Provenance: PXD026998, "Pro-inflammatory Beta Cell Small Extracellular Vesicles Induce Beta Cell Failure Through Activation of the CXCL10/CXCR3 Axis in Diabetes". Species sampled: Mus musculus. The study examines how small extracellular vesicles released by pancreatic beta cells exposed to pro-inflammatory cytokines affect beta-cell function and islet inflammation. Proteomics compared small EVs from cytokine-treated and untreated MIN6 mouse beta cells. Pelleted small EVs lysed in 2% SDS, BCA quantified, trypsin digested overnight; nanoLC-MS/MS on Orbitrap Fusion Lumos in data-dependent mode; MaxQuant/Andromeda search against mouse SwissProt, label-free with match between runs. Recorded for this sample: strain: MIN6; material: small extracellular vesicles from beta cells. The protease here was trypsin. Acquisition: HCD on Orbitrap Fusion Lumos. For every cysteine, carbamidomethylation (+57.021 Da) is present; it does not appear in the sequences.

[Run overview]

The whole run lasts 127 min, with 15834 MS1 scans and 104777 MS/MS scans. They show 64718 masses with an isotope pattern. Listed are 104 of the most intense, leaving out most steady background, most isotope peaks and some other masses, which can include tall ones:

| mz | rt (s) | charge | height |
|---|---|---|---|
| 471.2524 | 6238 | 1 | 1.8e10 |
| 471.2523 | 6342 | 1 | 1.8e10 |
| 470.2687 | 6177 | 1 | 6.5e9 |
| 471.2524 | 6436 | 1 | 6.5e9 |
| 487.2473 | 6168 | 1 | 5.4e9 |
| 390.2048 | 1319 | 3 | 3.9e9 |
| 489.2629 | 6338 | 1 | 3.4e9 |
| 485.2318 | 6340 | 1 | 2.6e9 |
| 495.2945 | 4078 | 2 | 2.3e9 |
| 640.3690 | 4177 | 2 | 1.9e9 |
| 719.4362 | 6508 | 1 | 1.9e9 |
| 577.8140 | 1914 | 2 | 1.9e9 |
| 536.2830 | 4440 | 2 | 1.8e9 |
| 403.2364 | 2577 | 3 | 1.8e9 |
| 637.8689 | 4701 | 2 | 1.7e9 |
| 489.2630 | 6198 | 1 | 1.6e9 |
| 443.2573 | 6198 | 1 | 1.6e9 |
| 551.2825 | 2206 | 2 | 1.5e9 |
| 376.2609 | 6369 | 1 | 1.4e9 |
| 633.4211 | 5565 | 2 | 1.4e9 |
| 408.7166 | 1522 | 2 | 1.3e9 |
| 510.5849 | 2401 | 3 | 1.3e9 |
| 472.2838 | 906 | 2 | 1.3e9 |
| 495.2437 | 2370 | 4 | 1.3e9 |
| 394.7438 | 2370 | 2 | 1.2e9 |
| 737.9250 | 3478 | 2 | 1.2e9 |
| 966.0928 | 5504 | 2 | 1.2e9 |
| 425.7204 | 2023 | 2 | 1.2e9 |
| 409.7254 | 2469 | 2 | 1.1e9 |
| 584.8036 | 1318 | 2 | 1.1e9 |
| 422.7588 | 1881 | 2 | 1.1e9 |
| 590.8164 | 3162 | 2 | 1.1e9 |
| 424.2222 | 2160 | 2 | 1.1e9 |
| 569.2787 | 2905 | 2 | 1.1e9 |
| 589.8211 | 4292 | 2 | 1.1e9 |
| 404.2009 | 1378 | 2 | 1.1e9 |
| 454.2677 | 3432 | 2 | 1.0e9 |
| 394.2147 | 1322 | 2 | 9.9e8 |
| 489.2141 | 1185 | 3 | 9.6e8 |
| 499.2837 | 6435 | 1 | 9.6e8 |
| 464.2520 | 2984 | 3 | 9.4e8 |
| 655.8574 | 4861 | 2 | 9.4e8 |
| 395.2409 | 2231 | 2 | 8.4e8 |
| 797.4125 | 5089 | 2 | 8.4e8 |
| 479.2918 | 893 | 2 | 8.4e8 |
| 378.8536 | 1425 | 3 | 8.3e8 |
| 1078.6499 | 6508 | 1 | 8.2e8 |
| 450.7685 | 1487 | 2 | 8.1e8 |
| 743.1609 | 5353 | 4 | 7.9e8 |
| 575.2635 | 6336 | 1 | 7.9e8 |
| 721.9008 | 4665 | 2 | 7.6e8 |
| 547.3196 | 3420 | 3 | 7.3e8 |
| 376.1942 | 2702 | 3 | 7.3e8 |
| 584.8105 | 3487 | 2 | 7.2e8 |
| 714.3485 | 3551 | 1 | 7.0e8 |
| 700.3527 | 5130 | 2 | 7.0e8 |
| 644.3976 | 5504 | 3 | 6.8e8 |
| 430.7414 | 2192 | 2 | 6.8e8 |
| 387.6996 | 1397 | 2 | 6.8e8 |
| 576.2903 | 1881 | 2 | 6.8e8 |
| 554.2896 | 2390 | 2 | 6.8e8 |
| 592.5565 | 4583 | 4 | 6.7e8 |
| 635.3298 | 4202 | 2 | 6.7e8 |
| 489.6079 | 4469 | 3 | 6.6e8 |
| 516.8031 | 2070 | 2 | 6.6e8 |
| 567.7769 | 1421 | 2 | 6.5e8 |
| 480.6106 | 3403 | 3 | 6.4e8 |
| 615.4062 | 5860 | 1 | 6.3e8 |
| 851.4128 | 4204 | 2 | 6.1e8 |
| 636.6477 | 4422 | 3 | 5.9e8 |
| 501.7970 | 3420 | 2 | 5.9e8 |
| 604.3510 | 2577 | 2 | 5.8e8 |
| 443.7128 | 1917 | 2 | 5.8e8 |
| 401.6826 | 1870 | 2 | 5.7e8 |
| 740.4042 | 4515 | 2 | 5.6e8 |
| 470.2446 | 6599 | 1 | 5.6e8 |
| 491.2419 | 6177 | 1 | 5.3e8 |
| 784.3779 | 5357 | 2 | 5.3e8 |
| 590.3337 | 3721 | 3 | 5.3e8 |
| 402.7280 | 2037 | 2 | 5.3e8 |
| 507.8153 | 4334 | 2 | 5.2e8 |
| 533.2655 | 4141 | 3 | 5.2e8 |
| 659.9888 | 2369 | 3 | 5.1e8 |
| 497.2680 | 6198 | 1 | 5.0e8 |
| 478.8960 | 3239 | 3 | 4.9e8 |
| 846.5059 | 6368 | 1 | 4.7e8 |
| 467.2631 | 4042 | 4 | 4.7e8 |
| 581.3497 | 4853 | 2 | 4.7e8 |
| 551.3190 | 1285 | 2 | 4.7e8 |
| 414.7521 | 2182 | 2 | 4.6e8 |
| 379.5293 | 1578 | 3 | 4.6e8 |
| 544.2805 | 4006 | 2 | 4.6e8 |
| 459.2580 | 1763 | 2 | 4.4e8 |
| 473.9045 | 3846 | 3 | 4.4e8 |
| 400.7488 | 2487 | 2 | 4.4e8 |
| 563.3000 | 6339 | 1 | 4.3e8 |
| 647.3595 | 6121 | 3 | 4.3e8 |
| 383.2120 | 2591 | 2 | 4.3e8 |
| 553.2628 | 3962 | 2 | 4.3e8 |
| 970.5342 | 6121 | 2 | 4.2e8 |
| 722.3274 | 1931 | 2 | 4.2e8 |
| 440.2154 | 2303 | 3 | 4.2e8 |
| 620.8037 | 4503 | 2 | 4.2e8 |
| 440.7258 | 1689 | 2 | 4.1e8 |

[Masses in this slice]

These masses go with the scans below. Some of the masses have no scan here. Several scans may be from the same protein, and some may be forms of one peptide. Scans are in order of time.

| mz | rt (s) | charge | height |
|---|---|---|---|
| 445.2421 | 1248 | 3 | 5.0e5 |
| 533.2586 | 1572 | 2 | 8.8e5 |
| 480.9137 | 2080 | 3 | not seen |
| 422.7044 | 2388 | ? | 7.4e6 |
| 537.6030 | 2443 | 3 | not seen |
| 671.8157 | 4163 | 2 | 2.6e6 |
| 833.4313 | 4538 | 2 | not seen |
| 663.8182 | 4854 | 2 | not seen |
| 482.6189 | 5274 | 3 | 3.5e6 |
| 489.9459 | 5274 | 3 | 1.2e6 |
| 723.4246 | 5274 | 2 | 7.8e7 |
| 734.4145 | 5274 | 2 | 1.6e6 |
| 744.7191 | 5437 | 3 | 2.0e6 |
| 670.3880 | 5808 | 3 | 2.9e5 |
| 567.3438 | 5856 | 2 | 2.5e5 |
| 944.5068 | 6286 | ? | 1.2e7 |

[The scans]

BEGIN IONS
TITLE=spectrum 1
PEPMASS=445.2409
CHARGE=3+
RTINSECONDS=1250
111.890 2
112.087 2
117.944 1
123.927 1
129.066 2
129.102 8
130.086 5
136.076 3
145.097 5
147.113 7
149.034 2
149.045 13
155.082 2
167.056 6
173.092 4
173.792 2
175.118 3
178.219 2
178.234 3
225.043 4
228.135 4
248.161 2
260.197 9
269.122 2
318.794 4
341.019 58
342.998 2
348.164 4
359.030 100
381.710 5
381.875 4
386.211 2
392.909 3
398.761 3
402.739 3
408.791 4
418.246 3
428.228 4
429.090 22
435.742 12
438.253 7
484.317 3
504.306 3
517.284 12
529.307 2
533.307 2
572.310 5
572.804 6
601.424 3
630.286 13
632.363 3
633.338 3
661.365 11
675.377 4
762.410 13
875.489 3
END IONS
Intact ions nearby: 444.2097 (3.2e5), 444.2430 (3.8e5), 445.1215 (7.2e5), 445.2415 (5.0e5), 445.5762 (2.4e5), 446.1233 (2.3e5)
Ions assigned: 147.113 is y1, 248.161 is y2, 675.377 is y6, 762.410 is y7, 381.710 is y7++, 875.489 is y8, 438.253 is y8++, 517.284 is y10++, 173.092 is b2, 572.310 is b6, 129.102 is y1-H2O, 130.086 is y1-NH3, 572.804 is y11-NH3++, 155.082 is b2-H2O, 145.097 is a2, 112.087 is immonium R-NH3
Best hit: ATQSALSSSRPTK
Certainty: 99%

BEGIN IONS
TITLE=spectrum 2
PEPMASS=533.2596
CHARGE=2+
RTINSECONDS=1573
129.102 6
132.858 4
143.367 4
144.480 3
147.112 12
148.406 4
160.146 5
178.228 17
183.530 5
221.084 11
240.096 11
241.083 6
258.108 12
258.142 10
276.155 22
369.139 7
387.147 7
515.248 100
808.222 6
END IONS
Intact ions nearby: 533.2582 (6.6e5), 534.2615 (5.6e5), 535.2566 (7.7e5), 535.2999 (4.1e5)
Ions assigned: 147.112 is y1, 276.155 is y2, 258.142 is b2, 515.248 is b5, 129.102 is y1-H2O, 240.096 is int(EGA-H2O), 258.108 is int(EGA)
Best hit: KEEGASTSEK
Certainty: 65%

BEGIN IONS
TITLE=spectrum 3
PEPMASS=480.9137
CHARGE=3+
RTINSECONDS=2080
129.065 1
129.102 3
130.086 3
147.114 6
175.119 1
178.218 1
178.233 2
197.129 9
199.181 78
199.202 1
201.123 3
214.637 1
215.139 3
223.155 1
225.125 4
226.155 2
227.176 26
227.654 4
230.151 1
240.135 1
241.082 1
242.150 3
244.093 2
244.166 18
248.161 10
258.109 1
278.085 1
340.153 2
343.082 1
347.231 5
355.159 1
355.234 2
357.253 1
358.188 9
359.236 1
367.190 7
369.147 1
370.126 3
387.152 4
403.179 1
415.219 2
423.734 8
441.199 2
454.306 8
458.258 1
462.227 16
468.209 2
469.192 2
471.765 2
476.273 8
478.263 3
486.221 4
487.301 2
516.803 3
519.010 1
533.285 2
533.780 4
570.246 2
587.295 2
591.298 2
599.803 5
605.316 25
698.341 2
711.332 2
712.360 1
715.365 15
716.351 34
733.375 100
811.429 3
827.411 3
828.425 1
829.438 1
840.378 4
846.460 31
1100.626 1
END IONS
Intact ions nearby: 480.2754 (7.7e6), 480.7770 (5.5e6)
Ions assigned: 147.114 is y1, 244.166 is y2, 357.253 is y3, 454.306 is y4, 227.654 is y4++, 827.411 is y7, 478.263 is y8++, 599.803 is y10++, 486.221 is b4, 129.102 is y1-H2O, 130.086 is y1-NH3, 226.155 is y2-H2O, 533.285 is y9-H2O++, 533.780 is y9-NH3++, 591.298 is y10-NH3++, 225.125 is b2-H2O, 340.153 is b3-H2O, 468.209 is b4-H2O, 469.192 is b4-NH3, 711.332 is b6-H2O, 840.378 is b7-H2O, 215.139 is a2
Best hit: ELDQKDEEPLPK
Certainty: 99%
Apparently also in the isolation window: LLQEEVTK (2+), giving 227.176 is b2, 248.161 is y2, 347.231 is y3, 355.234 is b3, 476.273 is y4, 605.316 is y5, 733.375 is y6, 846.460 is y7

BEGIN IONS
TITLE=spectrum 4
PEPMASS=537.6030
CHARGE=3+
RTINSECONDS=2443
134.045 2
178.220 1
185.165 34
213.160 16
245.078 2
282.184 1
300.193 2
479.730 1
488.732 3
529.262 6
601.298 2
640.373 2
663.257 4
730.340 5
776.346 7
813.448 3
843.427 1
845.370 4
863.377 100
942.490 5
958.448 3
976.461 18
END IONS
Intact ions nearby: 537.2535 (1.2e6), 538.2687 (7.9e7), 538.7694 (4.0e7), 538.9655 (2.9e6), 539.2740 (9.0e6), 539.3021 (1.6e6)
Ions assigned: 300.193 is b3, 776.346 is b7, 863.377 is b8, 282.184 is b3-H2O, 845.370 is b8-H2O, 245.078 is int(DE)
Best hit: TVVTMDESTSNVVTK
Certainty: 50%

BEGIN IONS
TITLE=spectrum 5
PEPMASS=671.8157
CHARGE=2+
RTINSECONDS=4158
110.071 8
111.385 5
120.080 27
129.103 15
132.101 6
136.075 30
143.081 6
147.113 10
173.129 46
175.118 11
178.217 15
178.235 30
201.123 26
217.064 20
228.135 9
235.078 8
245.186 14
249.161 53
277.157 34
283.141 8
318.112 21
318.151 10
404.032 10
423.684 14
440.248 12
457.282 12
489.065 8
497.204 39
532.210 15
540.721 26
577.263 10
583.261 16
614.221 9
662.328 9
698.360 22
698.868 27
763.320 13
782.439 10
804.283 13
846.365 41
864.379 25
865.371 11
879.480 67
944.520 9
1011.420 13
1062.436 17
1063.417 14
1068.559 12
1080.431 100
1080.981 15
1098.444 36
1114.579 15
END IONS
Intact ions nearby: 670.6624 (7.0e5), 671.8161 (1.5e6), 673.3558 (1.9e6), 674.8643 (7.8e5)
Ions assigned: 132.101 is y1, 245.186 is y2, 277.157 is b2, 577.263 is b5, 763.320 is b7, 864.379 is b8, 1011.420 is b9, 1098.444 is b10, 846.365 is b8-H2O, 1080.431 is b10-H2O, 249.161 is a2, 136.075 is immonium Y
Best hit: YLGDQDATM[Oxidation]SIL
Certainty: 99%

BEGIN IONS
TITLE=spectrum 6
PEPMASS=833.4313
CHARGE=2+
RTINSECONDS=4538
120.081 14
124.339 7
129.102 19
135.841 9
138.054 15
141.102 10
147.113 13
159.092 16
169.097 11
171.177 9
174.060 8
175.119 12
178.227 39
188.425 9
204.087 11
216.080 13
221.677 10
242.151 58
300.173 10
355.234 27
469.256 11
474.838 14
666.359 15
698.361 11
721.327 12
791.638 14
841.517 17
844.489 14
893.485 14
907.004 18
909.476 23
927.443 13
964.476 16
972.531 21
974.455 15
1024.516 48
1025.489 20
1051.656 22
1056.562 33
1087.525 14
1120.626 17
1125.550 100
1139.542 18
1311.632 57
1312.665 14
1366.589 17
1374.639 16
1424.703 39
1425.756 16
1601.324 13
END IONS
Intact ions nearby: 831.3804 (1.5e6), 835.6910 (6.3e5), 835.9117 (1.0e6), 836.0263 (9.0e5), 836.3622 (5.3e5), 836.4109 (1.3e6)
Ions assigned: 175.119 is y1, 666.359 is y6, 909.476 is y9, 1024.516 is y10, 1125.550 is y11, 1311.632 is y12, 1424.703 is y13, 242.151 is b2, 355.234 is b3, 159.092 is immonium W
Best hit: LQLWTN[Deamidated]GSVAYSVAR
Certainty: 90%

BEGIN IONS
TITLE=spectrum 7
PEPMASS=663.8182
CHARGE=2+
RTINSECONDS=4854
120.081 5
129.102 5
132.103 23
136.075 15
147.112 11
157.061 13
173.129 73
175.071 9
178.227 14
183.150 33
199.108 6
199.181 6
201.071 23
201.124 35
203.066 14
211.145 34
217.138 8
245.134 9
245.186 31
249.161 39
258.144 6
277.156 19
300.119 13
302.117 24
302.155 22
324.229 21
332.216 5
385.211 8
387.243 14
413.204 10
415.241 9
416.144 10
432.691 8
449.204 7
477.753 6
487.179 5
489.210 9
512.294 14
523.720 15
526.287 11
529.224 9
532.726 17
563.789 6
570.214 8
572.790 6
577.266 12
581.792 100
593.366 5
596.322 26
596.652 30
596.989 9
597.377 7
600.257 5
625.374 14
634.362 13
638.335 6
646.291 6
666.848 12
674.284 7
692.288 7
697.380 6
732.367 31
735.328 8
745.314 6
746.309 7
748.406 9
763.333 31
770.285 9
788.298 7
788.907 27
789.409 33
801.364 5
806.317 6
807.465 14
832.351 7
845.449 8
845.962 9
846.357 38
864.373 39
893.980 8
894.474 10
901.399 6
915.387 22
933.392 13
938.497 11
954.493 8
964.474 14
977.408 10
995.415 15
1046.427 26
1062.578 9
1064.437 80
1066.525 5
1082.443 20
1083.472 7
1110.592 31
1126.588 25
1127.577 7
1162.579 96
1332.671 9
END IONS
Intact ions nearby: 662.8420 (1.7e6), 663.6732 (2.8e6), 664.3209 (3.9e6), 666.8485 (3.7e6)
Compared with scan 5, this peptide measures about 15.99 Da lighter. Recurring here: scan 5's b2, b5, b7, b8, y1 and y2. Shifted by that mass: scan 5's b9 to 995.415, b10 to 1082.443.
Ions assigned: 132.103 is y1, 245.186 is y2, 332.216 is y3, 277.156 is b2, 449.204 is b4, 577.266 is b5, 692.288 is b6, 763.333 is b7, 864.373 is b8, 995.415 is b9, 1082.443 is b10, 732.367 is y7-H2O, 674.284 is b6-H2O, 745.314 is b7-H2O, 746.309 is b7-NH3, 846.357 is b8-H2O, 977.408 is b9-H2O, 1064.437 is b10-H2O, 249.161 is a2, 735.328 is a7, 416.144 is int(GDQD), 136.075 is immonium Y
Best hit: YLGDQDATMSIL
Certainty: 99%

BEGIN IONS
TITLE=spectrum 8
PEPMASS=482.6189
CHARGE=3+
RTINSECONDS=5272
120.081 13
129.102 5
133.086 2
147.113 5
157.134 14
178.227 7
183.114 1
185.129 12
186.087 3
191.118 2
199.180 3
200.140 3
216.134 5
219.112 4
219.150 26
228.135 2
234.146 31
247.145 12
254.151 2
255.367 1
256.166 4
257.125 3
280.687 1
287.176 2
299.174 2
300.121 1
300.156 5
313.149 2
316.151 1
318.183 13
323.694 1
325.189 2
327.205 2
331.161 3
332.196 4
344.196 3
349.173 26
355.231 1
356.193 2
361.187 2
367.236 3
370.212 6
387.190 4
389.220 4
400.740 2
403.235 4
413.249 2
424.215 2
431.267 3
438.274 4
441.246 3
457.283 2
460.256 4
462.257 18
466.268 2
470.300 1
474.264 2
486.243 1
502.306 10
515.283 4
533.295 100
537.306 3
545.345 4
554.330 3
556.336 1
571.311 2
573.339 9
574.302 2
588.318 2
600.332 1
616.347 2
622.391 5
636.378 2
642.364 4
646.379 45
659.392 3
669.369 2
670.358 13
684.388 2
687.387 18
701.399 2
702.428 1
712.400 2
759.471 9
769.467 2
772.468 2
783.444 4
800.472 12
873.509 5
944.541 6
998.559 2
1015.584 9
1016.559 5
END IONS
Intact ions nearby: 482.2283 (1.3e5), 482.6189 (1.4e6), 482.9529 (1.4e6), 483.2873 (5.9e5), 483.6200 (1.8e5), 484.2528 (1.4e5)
Ions assigned: 147.113 is y1, 234.146 is y2, 349.173 is y3, 462.257 is y4, 533.295 is y5, 646.379 is y6, 323.694 is y6++, 759.471 is y7, 873.509 is y8, 944.541 is y9, 1015.584 is y10, 247.145 is b2, 318.183 is b3, 431.267 is b4, 502.306 is b5, 573.339 is b6, 687.387 is b7, 800.472 is b8, 129.102 is y1-H2O, 216.134 is y2-H2O, 331.161 is y3-H2O, 515.283 is y5-H2O, 998.559 is y10-NH3, 669.369 is b7-H2O, 670.358 is b7-NH3, 783.444 is b8-NH3, 219.150 is a2, 545.345 is a6, 659.392 is a7, 157.134 is int(AL-CO), 185.129 is int(AL), 186.087 is int(AN), 191.118 is int(FA-CO), 200.140 is int(NL-CO), 219.112 is int(FA), 228.135 is int(NL), 256.166 is int(ALA), 257.125 is int(AAN), 299.174 is int(ANL), 300.156 is int(AID), 316.151 is int(IDS), 327.205 is int(ALAA), 332.196 is int(FAL), 370.212 is int(LAAN), 387.190 is int(AIDS), 403.235 is int(FALA), 120.081 is immonium F
Best hit: VFALAANLIAIDSK
Certainty: 99%

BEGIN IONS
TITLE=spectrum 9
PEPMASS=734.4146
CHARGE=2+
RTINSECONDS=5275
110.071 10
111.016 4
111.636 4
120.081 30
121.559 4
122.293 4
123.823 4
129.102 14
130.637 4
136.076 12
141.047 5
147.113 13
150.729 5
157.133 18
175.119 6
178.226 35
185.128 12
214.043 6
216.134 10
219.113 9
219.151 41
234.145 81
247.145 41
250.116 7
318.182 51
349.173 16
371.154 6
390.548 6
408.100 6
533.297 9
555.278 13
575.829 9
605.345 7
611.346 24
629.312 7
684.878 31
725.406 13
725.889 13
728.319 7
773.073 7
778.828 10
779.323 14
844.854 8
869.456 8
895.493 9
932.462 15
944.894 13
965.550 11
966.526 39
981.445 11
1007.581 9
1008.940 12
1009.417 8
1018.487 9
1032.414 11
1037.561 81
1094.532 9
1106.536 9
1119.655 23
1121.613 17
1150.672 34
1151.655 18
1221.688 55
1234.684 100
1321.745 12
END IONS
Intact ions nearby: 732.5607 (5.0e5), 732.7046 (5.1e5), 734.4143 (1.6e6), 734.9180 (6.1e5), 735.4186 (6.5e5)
Relative to scan 8, the neutral mass is about 21.98 Da heavier. The peaks in common include scan 8's b2, b3, y1 and y2. Shifted by that mass: scan 8's y3 to 371.154, y5 to 555.278, y8 to 895.493, y9 to 966.526, y10 to 1037.561.
Ions assigned: 147.113 is y1, 234.145 is y2, 371.154 is y3, 555.278 is y5, 895.493 is y8, 966.526 is y9, 1037.561 is y10, 575.829 is y11++, 1221.688 is y12, 611.346 is y12++, 684.878 is y13++, 247.145 is b2, 318.182 is b3, 1234.684 is b12, 129.102 is y1-H2O, 216.134 is y2-H2O, 219.151 is a2, 725.406 is precursor-H2O++, 157.133 is int(AL-CO), 185.128 is int(AL), 219.113 is int(FA), 120.081 is immonium F
Best hit: VFALAANLIAIDSK plus a sodium ion in place of a proton (+21.982 Da), site not determined
Certainty: 90%

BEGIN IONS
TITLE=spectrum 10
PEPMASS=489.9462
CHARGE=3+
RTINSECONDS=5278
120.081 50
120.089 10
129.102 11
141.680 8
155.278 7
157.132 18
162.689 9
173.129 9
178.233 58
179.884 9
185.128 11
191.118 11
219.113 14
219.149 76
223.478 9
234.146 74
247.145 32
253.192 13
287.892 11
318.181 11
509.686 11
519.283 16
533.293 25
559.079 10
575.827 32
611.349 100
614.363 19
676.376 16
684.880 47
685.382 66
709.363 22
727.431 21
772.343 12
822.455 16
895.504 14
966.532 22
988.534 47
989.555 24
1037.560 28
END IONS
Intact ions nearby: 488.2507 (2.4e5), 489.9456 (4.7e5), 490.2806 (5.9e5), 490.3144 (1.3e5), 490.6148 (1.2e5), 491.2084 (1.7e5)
The same neutral mass and time as scan 9, whose b3, y2, y8, y9, y10, y11++, y12++ and y13++ are here too. So it is probably the same peptide, though this scan can't settle it alone.
Ions assigned: -
Best hit: unassigned

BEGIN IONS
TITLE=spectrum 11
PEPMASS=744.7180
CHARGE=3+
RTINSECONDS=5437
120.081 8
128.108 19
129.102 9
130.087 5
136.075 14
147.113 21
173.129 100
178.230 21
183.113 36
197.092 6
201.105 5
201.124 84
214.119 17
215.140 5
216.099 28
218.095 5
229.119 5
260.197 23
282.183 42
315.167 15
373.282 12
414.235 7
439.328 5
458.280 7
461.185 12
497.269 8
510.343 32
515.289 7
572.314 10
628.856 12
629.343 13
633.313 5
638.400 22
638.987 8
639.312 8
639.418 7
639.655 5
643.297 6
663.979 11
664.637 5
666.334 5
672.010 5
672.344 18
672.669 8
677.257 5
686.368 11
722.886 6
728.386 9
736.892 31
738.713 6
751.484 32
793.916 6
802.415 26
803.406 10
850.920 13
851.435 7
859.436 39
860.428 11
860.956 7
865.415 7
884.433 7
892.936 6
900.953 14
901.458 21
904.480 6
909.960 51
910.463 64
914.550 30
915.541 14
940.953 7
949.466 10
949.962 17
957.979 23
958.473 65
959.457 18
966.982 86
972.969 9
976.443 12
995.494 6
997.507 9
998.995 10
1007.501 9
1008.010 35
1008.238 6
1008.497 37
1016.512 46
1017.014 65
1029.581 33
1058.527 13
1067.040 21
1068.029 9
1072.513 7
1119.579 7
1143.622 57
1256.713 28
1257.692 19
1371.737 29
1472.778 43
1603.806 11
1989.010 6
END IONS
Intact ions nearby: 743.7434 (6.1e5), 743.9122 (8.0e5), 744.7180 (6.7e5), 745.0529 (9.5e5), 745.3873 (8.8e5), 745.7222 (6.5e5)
Ions assigned: 147.113 is y1, 260.197 is y2, 373.282 is y3, 510.343 is y4, 638.400 is y5, 751.484 is y6, 914.550 is y7, 1029.581 is y8, 1143.622 is y9, 572.314 is y9++, 1256.713 is y10, 628.856 is y10++, 1371.737 is y11, 686.368 is y11++, 1472.778 is y12, 736.892 is y12++, 1603.806 is y13, 802.415 is y13++, 859.436 is y14++, 909.960 is y15++, 966.982 is y16++, 1016.512 is y17++, 1067.040 is y18++, 201.124 is b2, 414.235 is b4, 515.289 is b5, 976.443 is b9, 129.102 is y1-H2O, 130.087 is y1-NH3, 728.386 is y12-NH3++, 850.920 is y14-NH3++, 900.953 is y15-H2O++, 957.979 is y16-H2O++, 958.473 is y16-NH3++, 1007.501 is y17-H2O++, 1008.010 is y17-NH3++, 1058.527 is y18-NH3++, 183.113 is b2-H2O, 282.183 is b3-H2O, 497.269 is b5-H2O, 1072.513 is b10-NH3, 173.129 is a2, 738.713 is precursor-H2O+++, 214.119 is int(VN), 216.099 is int(NT), 229.119 is int(DL), 315.167 is int(TVN), 461.185 is int(NTNM), 136.075 is immonium Y, 901.458 is y15-H2O++ isotope, 910.463 is y15++ isotope, 1017.014 is y17++ isotope
Best hit: VTVNTNMTDLNDYLQHILK
Certainty: 99%

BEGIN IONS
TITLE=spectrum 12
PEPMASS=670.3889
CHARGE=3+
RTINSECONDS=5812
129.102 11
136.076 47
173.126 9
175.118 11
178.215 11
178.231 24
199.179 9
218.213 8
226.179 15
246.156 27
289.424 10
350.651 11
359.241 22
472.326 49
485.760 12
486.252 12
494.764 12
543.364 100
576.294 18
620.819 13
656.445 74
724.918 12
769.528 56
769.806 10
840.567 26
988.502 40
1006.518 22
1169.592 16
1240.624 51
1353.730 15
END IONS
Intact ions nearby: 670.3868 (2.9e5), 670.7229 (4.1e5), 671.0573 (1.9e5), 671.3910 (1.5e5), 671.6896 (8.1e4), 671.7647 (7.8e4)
Ions assigned: 175.118 is y1, 246.156 is y2, 359.241 is y3, 472.326 is y4, 543.364 is y5, 656.445 is y6, 769.528 is y7, 840.567 is y8, 1006.518 is b9, 1169.592 is b10, 1240.624 is b11, 620.819 is b11++, 1353.730 is b12, 988.502 is b9-H2O, 494.764 is b9-H2O++, 576.294 is b10-H2O++, 136.076 is immonium Y
Best hit: KLYNVEATSYALLALLAR
Certainty: 99%

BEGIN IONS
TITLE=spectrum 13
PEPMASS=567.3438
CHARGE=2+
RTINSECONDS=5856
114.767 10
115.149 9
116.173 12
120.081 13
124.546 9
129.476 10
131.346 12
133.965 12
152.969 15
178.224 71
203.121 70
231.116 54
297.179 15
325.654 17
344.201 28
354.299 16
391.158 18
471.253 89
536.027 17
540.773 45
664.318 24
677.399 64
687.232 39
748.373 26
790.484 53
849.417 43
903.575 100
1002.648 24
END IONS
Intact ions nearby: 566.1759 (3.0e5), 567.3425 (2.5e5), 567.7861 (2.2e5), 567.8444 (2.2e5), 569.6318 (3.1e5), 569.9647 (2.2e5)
Ions assigned: 677.399 is y5, 790.484 is y6, 903.575 is y7, 1002.648 is y8, 231.116 is b2, 344.201 is b3, 203.121 is a2, 120.081 is immonium F
Best hit: MVLLFEILR
Certainty: 99%

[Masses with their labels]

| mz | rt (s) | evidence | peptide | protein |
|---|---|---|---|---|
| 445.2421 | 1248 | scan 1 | ATQSALSSSRPTK | Copb1 |
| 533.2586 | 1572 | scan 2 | KEEGASTSEK (uncertain) | Atrx, if the peptide is right |
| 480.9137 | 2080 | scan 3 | ELDQKDEEPLPK | Slc16a12 |
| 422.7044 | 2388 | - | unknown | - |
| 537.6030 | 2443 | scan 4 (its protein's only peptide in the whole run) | TVVTMDESTSNVVTK (uncertain) | Pclo, if the peptide is right (rests on one peptide) |
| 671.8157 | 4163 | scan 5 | YLGDQDATM[Oxidation]SIL | - |
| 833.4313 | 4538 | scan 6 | LQLWTN[Deamidated]GSVAYSVAR | Slc16a12 |
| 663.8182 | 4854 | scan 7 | YLGDQDATMSIL | - |
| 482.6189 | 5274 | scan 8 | VFALAANLIAIDSK | - |
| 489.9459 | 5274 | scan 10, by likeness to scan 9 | VFALAANLIAIDSK + a sodium ion in place of a proton (+21.982 Da) (site open) | - |
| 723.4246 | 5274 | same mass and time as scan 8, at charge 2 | VFALAANLIAIDSK | - |
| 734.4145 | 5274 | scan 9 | VFALAANLIAIDSK plus a sodium ion in place of a proton (+21.982 Da), site not determined | - |
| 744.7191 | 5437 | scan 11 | VTVNTNMTDLNDYLQHILK | Copb1 |
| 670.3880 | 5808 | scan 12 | KLYNVEATSYALLALLAR | - |
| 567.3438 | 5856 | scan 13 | MVLLFEILR | Atrx |
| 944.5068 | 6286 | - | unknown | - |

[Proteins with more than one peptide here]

- Scans 1 and 11: 2 peptides of Coatomer subunit beta (Copb1, Q9JIF7). These scans cover residues 522-534 and 853-871 of its 953 residues.
- Scans 3 and 6: 2 peptides of Monocarboxylate transporter 12 (Slc16a12, Q8BGC3). These scans cover residues 452-478 of its 486 residues.